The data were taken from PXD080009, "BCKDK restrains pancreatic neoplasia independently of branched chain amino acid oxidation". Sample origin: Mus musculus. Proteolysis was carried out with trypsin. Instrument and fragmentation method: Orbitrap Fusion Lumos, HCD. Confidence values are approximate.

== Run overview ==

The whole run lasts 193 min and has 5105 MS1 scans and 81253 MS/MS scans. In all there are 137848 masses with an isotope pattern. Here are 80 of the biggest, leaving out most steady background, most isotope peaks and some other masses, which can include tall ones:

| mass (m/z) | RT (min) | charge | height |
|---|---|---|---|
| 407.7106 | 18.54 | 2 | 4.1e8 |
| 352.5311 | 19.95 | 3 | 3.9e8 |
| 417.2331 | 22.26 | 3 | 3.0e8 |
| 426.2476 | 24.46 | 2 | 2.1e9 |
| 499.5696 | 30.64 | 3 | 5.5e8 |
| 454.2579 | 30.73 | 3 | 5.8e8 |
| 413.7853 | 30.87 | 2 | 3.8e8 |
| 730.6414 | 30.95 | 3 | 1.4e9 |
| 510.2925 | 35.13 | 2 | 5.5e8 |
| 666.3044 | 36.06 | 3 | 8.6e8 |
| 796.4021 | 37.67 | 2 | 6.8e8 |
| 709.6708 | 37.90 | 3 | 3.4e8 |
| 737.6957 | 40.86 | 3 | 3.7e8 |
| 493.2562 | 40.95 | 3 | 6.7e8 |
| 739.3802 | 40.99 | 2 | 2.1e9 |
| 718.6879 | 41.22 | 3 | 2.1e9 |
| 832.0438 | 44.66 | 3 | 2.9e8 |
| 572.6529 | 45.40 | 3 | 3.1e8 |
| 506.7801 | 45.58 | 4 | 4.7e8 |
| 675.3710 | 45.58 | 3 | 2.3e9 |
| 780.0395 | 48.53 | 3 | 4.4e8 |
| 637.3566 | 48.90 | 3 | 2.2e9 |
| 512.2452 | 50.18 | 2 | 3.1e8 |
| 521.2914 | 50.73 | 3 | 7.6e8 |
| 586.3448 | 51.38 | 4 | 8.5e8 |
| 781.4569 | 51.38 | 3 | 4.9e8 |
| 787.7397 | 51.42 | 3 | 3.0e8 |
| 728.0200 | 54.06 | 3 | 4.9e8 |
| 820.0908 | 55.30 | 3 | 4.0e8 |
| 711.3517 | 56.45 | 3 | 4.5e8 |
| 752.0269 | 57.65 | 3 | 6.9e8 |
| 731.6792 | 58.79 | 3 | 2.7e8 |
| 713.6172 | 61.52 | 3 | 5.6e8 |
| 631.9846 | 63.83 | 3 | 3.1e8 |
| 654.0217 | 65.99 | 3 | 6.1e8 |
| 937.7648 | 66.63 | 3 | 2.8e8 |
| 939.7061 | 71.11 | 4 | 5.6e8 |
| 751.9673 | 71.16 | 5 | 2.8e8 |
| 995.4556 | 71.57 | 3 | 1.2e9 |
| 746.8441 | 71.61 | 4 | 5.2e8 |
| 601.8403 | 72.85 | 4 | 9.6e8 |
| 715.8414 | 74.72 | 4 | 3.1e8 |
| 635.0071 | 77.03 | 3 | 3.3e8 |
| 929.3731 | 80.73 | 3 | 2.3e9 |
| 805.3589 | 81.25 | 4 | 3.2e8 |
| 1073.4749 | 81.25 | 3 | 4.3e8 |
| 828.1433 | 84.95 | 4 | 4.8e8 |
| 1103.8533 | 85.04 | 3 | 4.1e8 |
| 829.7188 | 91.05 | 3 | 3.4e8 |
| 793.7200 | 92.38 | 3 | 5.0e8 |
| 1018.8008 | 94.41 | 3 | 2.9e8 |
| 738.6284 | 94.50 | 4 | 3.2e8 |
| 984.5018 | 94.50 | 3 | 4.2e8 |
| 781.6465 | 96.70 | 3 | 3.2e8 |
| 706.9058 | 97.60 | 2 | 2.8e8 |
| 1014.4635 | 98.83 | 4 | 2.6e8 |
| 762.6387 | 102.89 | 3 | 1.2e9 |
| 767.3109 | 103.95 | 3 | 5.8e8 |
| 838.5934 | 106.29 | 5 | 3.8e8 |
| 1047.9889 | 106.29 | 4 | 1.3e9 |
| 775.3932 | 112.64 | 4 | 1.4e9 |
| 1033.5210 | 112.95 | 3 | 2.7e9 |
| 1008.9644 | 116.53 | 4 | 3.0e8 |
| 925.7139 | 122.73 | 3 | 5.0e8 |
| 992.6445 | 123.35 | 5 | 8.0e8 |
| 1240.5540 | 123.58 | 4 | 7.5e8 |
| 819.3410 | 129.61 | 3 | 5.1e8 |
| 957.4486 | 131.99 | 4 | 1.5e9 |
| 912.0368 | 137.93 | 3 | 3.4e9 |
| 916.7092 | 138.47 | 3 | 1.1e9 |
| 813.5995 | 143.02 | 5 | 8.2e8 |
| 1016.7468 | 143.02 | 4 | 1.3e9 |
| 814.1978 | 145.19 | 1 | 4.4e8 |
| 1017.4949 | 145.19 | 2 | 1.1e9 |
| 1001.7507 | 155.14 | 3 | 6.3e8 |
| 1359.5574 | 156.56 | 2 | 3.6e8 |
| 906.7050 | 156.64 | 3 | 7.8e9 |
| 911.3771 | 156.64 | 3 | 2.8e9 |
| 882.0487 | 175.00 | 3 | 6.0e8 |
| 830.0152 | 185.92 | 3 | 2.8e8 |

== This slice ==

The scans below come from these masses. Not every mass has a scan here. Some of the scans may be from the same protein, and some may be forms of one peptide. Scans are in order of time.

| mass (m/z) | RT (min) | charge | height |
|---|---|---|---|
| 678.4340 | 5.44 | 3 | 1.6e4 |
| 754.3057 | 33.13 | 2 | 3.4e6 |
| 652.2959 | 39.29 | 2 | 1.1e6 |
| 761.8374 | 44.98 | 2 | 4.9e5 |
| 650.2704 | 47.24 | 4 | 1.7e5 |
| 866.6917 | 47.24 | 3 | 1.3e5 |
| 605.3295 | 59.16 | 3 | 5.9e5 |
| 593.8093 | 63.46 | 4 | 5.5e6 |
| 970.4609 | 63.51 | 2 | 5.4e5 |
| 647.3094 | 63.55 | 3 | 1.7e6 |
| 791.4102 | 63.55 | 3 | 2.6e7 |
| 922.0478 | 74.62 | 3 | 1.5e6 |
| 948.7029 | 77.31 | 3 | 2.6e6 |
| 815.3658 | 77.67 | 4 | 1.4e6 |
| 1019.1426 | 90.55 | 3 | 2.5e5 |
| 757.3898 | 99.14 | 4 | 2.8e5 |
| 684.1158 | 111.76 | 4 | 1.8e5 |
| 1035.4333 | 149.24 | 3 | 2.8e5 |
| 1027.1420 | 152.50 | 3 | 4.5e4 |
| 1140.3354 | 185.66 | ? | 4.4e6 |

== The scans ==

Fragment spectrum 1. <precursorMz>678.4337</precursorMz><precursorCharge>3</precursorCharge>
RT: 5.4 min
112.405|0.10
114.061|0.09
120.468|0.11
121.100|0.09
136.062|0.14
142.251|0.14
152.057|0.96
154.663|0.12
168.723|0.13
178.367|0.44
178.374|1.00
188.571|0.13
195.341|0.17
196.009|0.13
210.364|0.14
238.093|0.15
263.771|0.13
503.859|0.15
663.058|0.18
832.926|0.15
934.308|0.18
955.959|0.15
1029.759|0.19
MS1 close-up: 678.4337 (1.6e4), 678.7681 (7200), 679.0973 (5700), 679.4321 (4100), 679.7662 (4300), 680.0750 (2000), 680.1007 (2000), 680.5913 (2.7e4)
Interpreted peaks: none
Hits: no confident match

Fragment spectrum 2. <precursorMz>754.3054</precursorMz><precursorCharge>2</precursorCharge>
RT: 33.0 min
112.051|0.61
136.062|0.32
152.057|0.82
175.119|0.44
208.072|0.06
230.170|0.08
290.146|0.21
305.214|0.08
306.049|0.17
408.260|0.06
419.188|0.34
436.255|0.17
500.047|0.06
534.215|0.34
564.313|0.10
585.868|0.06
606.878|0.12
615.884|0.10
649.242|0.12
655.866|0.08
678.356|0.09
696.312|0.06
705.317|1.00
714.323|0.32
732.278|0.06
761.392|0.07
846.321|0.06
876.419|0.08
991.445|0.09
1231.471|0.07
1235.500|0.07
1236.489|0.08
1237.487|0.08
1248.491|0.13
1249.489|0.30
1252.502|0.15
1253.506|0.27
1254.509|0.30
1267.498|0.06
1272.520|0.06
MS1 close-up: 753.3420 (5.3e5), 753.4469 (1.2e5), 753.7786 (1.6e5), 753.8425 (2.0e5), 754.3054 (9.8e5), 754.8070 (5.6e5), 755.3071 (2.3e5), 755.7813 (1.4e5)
Interpreted peaks: {"precursor-H3PO4++": 705.317, "y1": 175.119, "y4": 534.215, "y3": 419.188, "y2": 290.146, "b1": 436.255, "y5": 649.242, "b2": 564.313, "b3": 678.356, "b6-H3PO4": 991.445, "intact tag": 305.214, "b5-H3PO4": 876.419, "b4-H3PO4": 761.392, "y6-H3PO4": 732.278, "a1": 408.260, "y7-H3PO4": 846.321}
Hits: {"(+304.21)-MQNT(+79.97)DDEDR": "high"}
From: RNA polymerase-associated protein LEO1 (Leo1, Q5XJE5)

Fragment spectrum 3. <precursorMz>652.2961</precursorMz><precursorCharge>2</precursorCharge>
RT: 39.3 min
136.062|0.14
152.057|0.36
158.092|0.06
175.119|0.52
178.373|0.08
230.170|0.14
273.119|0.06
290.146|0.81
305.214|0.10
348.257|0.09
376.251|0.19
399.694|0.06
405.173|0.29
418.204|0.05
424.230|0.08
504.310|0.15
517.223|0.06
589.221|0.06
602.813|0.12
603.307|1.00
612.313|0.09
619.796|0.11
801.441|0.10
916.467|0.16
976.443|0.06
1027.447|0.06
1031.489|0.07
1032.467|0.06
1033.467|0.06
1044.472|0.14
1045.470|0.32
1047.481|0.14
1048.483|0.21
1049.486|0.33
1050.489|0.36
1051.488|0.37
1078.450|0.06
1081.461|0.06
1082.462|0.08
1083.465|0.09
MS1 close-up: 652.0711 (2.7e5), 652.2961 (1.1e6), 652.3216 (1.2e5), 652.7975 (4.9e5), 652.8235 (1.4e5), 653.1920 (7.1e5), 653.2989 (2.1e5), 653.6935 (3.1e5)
Interpreted peaks: {"precursor-H3PO4++": 603.307, "y2": 290.146, "y1": 175.119, "y3": 405.173, "b1": 376.251, "b6-H3PO4": 916.467, "b2": 504.310, "b5-H3PO4": 801.441, "intact tag": 305.214, "a1": 348.257, "b7-H3PO4": 1031.489, "y1-NH3": 158.092, "y5-H3PO4": 589.221, "y2-NH3": 273.119}
Hits: {"(+304.21)-AQIS(+79.97)DDDR": "high"}
From: RNA polymerase-associated protein LEO1 (Leo1, Q5XJE5)

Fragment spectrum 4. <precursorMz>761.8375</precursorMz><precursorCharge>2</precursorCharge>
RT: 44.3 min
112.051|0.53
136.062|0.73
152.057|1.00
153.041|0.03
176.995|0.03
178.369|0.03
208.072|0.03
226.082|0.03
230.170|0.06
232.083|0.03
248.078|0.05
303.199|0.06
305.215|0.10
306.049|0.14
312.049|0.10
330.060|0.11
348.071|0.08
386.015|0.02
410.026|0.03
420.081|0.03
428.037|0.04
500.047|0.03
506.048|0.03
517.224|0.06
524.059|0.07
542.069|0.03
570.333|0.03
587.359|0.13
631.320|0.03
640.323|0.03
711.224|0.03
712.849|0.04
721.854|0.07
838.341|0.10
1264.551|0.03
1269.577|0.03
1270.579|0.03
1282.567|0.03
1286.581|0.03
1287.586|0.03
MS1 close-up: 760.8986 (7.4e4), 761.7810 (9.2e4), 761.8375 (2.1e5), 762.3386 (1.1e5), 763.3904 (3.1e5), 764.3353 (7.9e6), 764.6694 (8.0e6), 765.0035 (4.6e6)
Interpreted peaks: {"b3-H2O": 587.359, "intact tag": 305.215, "precursor-H3PO4++": 712.849, "b9++": 631.320}
Hits: {"(+304.21)-GRSPPQSSC(+57.02)Y(+79.97)": "low"}
From: Neuron navigator 1 (Nav1, A0A589P973), if the peptide is right

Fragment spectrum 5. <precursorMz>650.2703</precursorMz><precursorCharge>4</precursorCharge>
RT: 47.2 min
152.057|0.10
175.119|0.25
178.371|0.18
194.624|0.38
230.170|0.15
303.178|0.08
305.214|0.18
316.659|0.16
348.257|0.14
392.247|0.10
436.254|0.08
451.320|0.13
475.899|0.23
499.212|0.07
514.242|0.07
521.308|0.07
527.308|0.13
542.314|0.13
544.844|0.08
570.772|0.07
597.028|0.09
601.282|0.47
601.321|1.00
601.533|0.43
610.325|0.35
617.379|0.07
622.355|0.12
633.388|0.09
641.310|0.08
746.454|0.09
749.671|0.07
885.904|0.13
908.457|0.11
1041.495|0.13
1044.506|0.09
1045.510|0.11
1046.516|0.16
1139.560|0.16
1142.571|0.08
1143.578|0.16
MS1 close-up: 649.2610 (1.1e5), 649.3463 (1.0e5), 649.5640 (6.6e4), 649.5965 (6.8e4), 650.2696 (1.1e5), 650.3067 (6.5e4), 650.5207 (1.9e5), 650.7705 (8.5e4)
Interpreted peaks: {"y3++": 194.624, "y1": 175.119, "intact tag": 305.214, "y5++": 316.659, "b1": 436.254, "y10-H3PO4++": 570.772}
Hits: {"(+304.21)-MQNS(+79.97)DDERPQVS(+79.97)DEDGRR": "fairly high"}
From: RNA polymerase-associated protein LEO1 (Leo1, Q5XJE5)

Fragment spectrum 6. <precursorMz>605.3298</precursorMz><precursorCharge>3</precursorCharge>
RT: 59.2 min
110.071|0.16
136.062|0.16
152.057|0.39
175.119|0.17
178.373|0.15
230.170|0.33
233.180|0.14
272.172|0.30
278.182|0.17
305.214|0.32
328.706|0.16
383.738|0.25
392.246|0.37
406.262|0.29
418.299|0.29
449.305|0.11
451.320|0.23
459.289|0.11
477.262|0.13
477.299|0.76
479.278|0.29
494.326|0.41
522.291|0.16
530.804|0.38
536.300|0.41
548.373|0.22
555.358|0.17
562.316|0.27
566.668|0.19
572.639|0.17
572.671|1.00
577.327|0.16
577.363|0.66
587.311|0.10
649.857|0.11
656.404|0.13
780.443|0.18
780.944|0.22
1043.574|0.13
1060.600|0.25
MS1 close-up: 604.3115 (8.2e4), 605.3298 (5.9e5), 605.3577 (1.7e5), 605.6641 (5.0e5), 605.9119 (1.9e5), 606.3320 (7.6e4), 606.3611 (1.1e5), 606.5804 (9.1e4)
Interpreted peaks: {"precursor-H3PO4+++": 572.671, "y10-H3PO4++": 530.804, "intact tag": 305.214, "y2": 272.172, "b1": 418.299, "y10-H3PO4": 1060.600, "y6++": 383.738, "b2": 555.358, "b2++": 278.182, "y1": 175.119, "b3++": 328.706, "immonium H": 110.071, "b3": 656.404, "y12-H3PO4++": 649.857}
Hits: {"(+304.21)-IHTPGAS(+79.97)PQLRPR": "high"}
From: Neuron navigator 1 (Nav1, A0A589P973)

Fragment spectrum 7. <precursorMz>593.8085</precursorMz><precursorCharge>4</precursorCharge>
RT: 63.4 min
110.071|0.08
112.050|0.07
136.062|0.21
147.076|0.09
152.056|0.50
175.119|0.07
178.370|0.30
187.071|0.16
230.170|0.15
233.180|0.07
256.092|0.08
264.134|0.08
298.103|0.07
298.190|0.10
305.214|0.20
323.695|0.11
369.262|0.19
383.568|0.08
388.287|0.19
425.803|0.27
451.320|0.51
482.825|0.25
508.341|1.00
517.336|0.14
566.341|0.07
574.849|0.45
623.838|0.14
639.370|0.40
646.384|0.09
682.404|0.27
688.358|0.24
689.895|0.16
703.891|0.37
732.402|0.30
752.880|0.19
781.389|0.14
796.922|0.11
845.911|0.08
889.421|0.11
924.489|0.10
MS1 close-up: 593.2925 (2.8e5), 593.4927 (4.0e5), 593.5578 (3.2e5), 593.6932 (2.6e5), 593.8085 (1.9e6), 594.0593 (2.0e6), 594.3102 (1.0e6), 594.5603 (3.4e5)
Interpreted peaks: {"y2": 508.341, "y1": 451.320, "b5-H3PO4++": 574.849, "b6-H3PO4++": 639.370, "b7-H3PO4++": 703.891, "b8-H3PO4++": 732.402, "b2++": 425.803, "y4": 682.404, "b3++": 482.825, "b6++": 688.358, "intact tag": 305.214, "b1++": 369.262, "b7++": 752.880, "int. EG": 187.071, "b5++": 623.838, "b4-H3PO4++": 517.336, "b8++": 781.389, "b9-H3PO4++": 796.922, "b10++": 889.421, "y3++": 298.190, "b9++": 845.911}
Hits: {"(+304.21)-K(+304.21)LNS(+79.97)DEEGESSGK(+304.21)": "high"}
From: RNA polymerase-associated protein LEO1 (Leo1, Q5XJE5)

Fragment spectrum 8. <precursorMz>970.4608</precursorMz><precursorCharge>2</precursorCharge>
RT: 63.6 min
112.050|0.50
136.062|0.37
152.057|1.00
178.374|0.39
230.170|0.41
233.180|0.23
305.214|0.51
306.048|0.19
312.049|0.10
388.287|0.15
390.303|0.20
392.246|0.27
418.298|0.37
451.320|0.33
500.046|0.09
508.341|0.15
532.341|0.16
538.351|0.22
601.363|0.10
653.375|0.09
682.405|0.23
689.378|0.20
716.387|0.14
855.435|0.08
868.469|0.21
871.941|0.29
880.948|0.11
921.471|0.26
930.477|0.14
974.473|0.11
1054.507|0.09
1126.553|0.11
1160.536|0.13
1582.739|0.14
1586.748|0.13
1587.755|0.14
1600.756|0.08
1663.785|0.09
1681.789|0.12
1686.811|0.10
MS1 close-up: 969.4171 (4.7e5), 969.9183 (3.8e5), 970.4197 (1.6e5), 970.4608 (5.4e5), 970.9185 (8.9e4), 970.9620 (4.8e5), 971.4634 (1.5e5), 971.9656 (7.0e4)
Compared with scan 7, this peptide measures about 432.30 Da lighter. The peaks in common include that scan's y1, y2 and y4.
Interpreted peaks: {"intact tag": 305.214, "b1": 418.298, "y1": 451.320, "precursor-H3PO4++": 921.471, "y4": 682.405, "y6": 868.469, "a1": 390.303, "b2": 532.341, "y2": 508.341, "b4-H3PO4": 716.387, "b8-H3PO4": 1160.536, "y8": 1126.553, "b6-H3PO4": 974.473, "b3-H3PO4": 601.363}
Hits: {"(+304.21)-LNS(+79.97)DEEGESSGK(+304.21)": "high"}
From: RNA polymerase-associated protein LEO1 (Leo1, Q5XJE5)

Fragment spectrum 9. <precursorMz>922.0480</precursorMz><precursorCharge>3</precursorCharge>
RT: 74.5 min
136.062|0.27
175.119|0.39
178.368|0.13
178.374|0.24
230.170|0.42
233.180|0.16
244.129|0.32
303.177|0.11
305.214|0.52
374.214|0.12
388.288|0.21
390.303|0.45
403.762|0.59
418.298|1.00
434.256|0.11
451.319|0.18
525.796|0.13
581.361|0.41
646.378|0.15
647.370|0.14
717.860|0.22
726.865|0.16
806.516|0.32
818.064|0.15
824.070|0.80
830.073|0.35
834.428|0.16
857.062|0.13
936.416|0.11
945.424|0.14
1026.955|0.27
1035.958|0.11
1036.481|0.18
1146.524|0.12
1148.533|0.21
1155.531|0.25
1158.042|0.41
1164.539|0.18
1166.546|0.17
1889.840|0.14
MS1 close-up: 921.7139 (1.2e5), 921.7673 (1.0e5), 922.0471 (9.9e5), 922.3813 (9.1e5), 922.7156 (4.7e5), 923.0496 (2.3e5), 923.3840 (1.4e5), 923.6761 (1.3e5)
Interpreted peaks: {"b1": 418.298, "y4++": 403.762, "intact tag": 305.214, "a1": 390.303, "b2": 581.361, "y1": 175.119, "y4": 806.516, "y10-H3PO4++": 717.860, "y6++": 525.796, "y3": 374.214, "y2": 303.177}
Hits: {"(+304.21)-IYSS(+79.97)DS(+79.97)DEGS(+79.97)EEDK(+304.21)AQR": "very low", "(+304.21)-IYS(+79.97)S(+79.97)DS(+79.97)DEGSEEDK(+304.21)AQR": "very low", "(+304.21)-IYS(+79.97)S(+79.97)DSDEGS(+79.97)EEDK(+304.21)AQR": "very low", "(+304.21)-IYS(+79.97)SDS(+79.97)DEGS(+79.97)EEDK(+304.21)AQR": "very low"}
Same sequence; the site is what is uncertain.
From: RNA polymerase-associated protein LEO1 (Leo1, Q5XJE5)

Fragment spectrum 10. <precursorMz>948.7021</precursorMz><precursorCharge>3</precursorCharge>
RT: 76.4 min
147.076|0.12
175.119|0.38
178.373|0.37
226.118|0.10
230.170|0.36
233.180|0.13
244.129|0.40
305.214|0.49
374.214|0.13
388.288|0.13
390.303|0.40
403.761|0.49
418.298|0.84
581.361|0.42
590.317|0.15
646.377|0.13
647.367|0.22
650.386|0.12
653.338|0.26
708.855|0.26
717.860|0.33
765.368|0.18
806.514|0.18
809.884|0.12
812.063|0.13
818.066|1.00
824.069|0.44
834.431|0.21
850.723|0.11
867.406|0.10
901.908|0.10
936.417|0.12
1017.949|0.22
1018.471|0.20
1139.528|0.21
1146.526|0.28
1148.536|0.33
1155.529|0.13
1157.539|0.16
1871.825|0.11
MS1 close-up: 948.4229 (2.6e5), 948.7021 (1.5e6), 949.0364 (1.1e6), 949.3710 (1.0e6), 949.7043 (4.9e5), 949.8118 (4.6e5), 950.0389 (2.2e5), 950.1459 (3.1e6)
Interpreted peaks: {"b1": 418.298, "y4++": 403.761, "intact tag": 305.214, "b2": 581.361, "a1": 390.303, "y1": 175.119, "y10-H3PO4++": 717.860, "y9-H3PO4++": 653.338, "y4": 806.514, "y7++": 590.317, "y3": 374.214, "b3-H3PO4": 650.386}
Hits: {"(+304.21)-IYS(+79.97)S(+79.97)DS(+79.97)DEGS(+79.97)EEDK(+304.21)AQR": "medium"}
From: RNA polymerase-associated protein LEO1 (Leo1, Q5XJE5), if the peptide is right

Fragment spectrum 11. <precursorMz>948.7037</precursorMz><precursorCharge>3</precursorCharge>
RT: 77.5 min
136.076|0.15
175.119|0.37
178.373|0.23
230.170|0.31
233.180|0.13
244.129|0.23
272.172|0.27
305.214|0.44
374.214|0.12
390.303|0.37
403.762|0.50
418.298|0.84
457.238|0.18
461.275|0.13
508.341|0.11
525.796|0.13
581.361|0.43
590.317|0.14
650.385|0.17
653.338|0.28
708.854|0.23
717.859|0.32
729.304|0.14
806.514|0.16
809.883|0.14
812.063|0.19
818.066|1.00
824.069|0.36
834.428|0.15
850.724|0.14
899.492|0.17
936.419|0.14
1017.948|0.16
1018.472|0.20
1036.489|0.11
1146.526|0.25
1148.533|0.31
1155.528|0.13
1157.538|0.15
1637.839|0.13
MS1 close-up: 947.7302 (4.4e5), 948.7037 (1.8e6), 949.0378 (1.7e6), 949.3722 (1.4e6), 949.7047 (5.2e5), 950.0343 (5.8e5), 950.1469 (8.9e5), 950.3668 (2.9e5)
Interpreted peaks: {"b1": 418.298, "y4++": 403.762, "intact tag": 305.214, "b2": 581.361, "a1": 390.303, "y1": 175.119, "y10-H3PO4++": 717.859, "y9-H3PO4++": 653.338, "b3-H3PO4": 650.385, "y4": 806.514, "immonium Y": 136.076, "y7++": 590.317, "y6++": 525.796, "y5++": 461.275, "y3": 374.214}
Hits: {"(+304.21)-IYS(+79.97)S(+79.97)DS(+79.97)DEGS(+79.97)EEDK(+304.21)AQR": "fairly high"}
From: RNA polymerase-associated protein LEO1 (Leo1, Q5XJE5)

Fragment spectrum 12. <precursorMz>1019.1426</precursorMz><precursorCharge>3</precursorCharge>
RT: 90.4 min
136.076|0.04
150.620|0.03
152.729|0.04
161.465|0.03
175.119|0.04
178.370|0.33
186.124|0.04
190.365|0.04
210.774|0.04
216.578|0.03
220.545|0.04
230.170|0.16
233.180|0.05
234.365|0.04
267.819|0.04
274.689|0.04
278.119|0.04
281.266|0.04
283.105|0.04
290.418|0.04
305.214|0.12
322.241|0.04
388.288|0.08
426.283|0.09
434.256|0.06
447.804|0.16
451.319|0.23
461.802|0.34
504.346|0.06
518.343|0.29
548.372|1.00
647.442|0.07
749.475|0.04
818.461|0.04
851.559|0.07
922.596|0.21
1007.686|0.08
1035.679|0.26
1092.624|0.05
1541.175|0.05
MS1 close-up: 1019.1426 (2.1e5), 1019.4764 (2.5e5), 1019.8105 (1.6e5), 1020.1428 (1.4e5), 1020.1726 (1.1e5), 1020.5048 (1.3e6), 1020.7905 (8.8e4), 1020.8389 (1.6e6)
Interpreted peaks: {"y2": 548.372, "b3++": 461.802, "b4++": 518.343, "b4": 1035.679, "y1": 451.319, "b3": 922.596, "intact tag": 305.214, "b2++": 426.283, "a4": 1007.686, "b2": 851.559, "y3": 647.442, "y2++": 274.689}
Hits: {"(+304.21)-K(+304.21)NAIPS(+79.97)DS(+79.97)EADS(+79.97)DTEVPK(+304.21)": "very low", "(+304.21)-K(+304.21)NAIPSDS(+79.97)EADS(+79.97)DT(+79.97)EVPK(+304.21)": "very low", "(+304.21)-K(+304.21)NAIPS(+79.97)DSEADS(+79.97)DT(+79.97)EVPK(+304.21)": "very low", "(+304.21)-K(+304.21)NAIPS(+79.97)DS(+79.97)EADSDT(+79.97)EVPK(+304.21)": "very low"}
Same sequence; the site is what is uncertain.
From: RNA polymerase-associated protein LEO1 (Leo1, Q5XJE5), if the peptide is right

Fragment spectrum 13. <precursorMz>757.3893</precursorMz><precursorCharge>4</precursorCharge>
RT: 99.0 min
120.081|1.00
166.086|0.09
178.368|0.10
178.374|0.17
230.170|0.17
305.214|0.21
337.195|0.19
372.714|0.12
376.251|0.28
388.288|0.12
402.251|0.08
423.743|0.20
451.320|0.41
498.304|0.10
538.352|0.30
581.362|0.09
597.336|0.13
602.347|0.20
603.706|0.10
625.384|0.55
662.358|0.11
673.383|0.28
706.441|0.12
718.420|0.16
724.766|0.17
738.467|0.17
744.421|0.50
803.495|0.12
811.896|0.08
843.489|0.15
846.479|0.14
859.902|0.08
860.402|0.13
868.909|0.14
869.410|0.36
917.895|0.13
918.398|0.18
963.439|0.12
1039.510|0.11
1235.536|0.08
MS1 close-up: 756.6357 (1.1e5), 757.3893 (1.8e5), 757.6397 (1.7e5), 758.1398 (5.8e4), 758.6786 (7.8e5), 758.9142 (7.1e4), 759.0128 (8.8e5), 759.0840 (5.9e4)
Interpreted peaks: {"y3": 625.384, "b5": 744.421, "y1": 451.320, "y2": 538.352, "b4": 673.383, "b1": 376.251, "intact tag": 305.214, "b3": 602.347, "y4": 738.467, "b6": 843.489, "b15-H3PO4++": 1039.510}
Hits: {"(+304.21)-APEAAVSDDGK(+304.21)S(+79.97)DDELLSSK(+304.21)": "low", "(+304.21)-APEAAVS(+79.97)DDGK(+304.21)SDDELLSSK(+304.21)": "low"}
Same sequence; the site is what is uncertain.
From: Neuron navigator 1 (Nav1, A0A589P973)

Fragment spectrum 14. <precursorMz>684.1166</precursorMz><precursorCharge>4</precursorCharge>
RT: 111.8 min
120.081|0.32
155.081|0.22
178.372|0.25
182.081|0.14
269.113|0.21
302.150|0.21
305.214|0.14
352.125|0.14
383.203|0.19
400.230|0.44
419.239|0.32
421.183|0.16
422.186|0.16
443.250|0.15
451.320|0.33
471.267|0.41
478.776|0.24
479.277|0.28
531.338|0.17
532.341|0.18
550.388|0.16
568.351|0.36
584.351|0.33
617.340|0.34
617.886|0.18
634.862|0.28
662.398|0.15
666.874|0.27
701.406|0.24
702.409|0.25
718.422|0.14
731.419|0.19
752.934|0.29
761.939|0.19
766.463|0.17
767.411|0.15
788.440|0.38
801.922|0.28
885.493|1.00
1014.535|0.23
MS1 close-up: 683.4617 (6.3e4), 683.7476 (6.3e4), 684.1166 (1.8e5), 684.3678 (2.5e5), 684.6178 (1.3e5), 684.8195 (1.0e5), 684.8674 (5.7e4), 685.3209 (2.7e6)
Interpreted peaks: {"y9": 885.493, "y4": 400.230, "y5": 471.267, "y8": 788.440, "b5-H3PO4++": 568.351, "b5++": 617.340, "y6": 584.351, "immonium F": 120.081, "b9-H2O++": 801.922, "b6++": 666.874, "y10": 1014.535, "int. PG": 155.081, "int. PGF": 302.150, "y7": 731.419, "b9-H3PO4++": 761.939, "y4-NH3": 383.203, "b6-H3PO4++": 617.886, "y9++": 443.250, "b8++": 767.411, "intact tag": 305.214, "b8-H3PO4++": 718.422}
Hits: {"(+304.21)-K(+304.21)TS(+79.97)LDVSNSVEPGFLAPGAR": "medium", "(+304.21)-K(+304.21)T(+79.97)SLDVSNSVEPGFLAPGAR": "very low"}
Same sequence; the site is what is uncertain.
From: Neuron navigator 1 (Nav1, A0A589P973)

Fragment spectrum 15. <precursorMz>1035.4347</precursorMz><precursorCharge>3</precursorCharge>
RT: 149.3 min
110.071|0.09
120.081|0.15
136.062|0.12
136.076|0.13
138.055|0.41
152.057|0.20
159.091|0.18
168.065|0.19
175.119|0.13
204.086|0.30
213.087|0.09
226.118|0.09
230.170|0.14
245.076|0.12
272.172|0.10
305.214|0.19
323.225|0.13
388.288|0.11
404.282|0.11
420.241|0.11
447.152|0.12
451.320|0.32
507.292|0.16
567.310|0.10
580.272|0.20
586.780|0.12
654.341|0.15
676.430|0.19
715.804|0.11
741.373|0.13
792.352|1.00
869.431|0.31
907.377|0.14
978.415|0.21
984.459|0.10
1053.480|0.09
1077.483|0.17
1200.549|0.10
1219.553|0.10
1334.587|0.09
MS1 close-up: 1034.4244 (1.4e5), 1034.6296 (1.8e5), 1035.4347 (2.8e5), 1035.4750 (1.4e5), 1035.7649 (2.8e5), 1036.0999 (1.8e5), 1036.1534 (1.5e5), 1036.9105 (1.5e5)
Interpreted peaks: {"y6": 792.352, "b5": 869.431, "y8": 978.415, "y4": 580.272, "intact tag": 305.214, "y9": 1077.483, "immonium F": 120.081, "b3": 654.341, "y7": 907.377, "y1": 175.119, "b4": 741.373, "int. DE": 245.076, "b1": 420.241, "b8-H3PO4": 1200.549, "b2": 567.310, "b6": 984.459, "y11": 1219.553, "y12": 1334.587, "b7-H3PO4": 1053.480, "y3++": 226.118, "int. DP": 213.087}
Hits: {"(+304.21)-DFSSQDS(+79.97)FDDELDAAVADPDEFER": "high"}
From: Cytosolic phospholipase A2 (Pla2g4a, P47713)

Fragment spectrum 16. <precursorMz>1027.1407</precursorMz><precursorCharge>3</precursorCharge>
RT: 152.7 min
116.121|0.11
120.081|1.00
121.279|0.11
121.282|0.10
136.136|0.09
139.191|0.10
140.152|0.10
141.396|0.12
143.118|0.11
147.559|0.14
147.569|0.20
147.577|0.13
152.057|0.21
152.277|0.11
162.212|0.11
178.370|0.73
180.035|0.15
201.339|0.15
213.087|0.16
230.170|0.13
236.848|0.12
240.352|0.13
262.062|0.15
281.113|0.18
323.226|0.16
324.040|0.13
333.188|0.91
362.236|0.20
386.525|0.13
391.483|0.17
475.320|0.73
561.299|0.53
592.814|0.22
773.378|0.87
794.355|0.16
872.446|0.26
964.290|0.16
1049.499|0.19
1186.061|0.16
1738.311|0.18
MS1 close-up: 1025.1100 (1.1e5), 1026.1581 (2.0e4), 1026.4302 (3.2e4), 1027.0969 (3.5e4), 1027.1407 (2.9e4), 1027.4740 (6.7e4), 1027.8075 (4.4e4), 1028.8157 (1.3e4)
Interpreted peaks: {"immonium F": 120.081, "y3": 333.188, "y7": 773.378, "b2": 475.320, "y5": 561.299, "y8": 872.446, "b1": 362.236, "int. PD": 213.087}
Hits: {"(+304.21)-GLPS(+79.97)NNSLDFLDEEYEVPDLDGTR": "low", "(+304.21)-GLPSNNS(+79.97)LDFLDEEYEVPDLDGTR": "low"}
Same sequence; the site is what is uncertain.
From: cGMP-dependent 3',5'-cyclic phosphodiesterase (Pde2a, Q922S4)

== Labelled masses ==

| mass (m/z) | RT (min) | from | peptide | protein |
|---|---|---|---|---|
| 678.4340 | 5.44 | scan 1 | not assigned | - |
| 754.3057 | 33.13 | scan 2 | (+304.21)-MQNT(+79.97)DDEDR | Leo1 |
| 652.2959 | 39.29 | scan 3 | (+304.21)-AQIS(+79.97)DDDR | Leo1 |
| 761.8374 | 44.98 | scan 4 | (+304.21)-GRSPPQSSC(+57.02)Y(+79.97) (only a guess) | Nav1, if the peptide is right |
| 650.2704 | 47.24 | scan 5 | (+304.21)-MQNS(+79.97)DDERPQVS(+79.97)DEDGRR | Leo1 |
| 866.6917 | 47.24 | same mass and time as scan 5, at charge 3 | (+304.21)-MQNS(+79.97)DDERPQVS(+79.97)DEDGRR | Leo1 |
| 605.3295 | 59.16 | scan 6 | (+304.21)-IHTPGAS(+79.97)PQLRPR | Nav1 |
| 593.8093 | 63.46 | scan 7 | (+304.21)-K(+304.21)LNS(+79.97)DEEGESSGK(+304.21) | Leo1 |
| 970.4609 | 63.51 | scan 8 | (+304.21)-LNS(+79.97)DEEGESSGK(+304.21) | Leo1 |
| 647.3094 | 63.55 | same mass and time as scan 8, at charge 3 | (+304.21)-LNS(+79.97)DEEGESSGK(+304.21) | Leo1 |
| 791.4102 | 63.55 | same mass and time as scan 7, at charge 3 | (+304.21)-K(+304.21)LNS(+79.97)DEEGESSGK(+304.21) | Leo1 |
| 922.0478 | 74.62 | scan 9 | (+304.21)-IYSS(+79.97)DS(+79.97)DEGS(+79.97)EEDK(+304.21)AQR (site uncertain) | Leo1 |
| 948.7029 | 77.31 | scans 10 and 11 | (+304.21)-IYS(+79.97)S(+79.97)DS(+79.97)DEGS(+79.97)EEDK(+304.21)AQR | Leo1 |
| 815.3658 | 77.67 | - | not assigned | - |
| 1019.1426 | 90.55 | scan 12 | (+304.21)-K(+304.21)NAIPS(+79.97)DS(+79.97)EADS(+79.97)DTEVPK(+304.21) (only a guess) | Leo1, if the peptide is right |
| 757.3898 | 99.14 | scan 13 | (+304.21)-APEAAVSDDGK(+304.21)S(+79.97)DDELLSSK(+304.21) (site uncertain) | Nav1 |
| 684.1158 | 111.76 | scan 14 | (+304.21)-K(+304.21)TS(+79.97)LDVSNSVEPGFLAPGAR (site uncertain) | Nav1 |
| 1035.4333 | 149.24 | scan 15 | (+304.21)-DFSSQDS(+79.97)FDDELDAAVADPDEFER | Pla2g4a |
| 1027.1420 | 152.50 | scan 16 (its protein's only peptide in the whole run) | (+304.21)-GLPS(+79.97)NNSLDFLDEEYEVPDLDGTR (site uncertain) | Pde2a (rests on one peptide) |
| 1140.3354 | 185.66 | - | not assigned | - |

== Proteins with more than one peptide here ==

- Scans 2, 3, 5, 7, 8, 9 and 11: 6 peptides of RNA polymerase-associated protein LEO1 (Leo1, Q5XJE5). These scans cover residues 186-202, 244-261, 606-622 and 628-640 of its 667 residues. Scans 10 and 12 may belong here too.
- Scans 6, 13 and 14: 3 peptides of Neuron navigator 1 (Nav1, A0A589P973). These scans cover residues 30-42, 474-493 and 932-951 of its 2098 residues. Scan 4 may belong here too.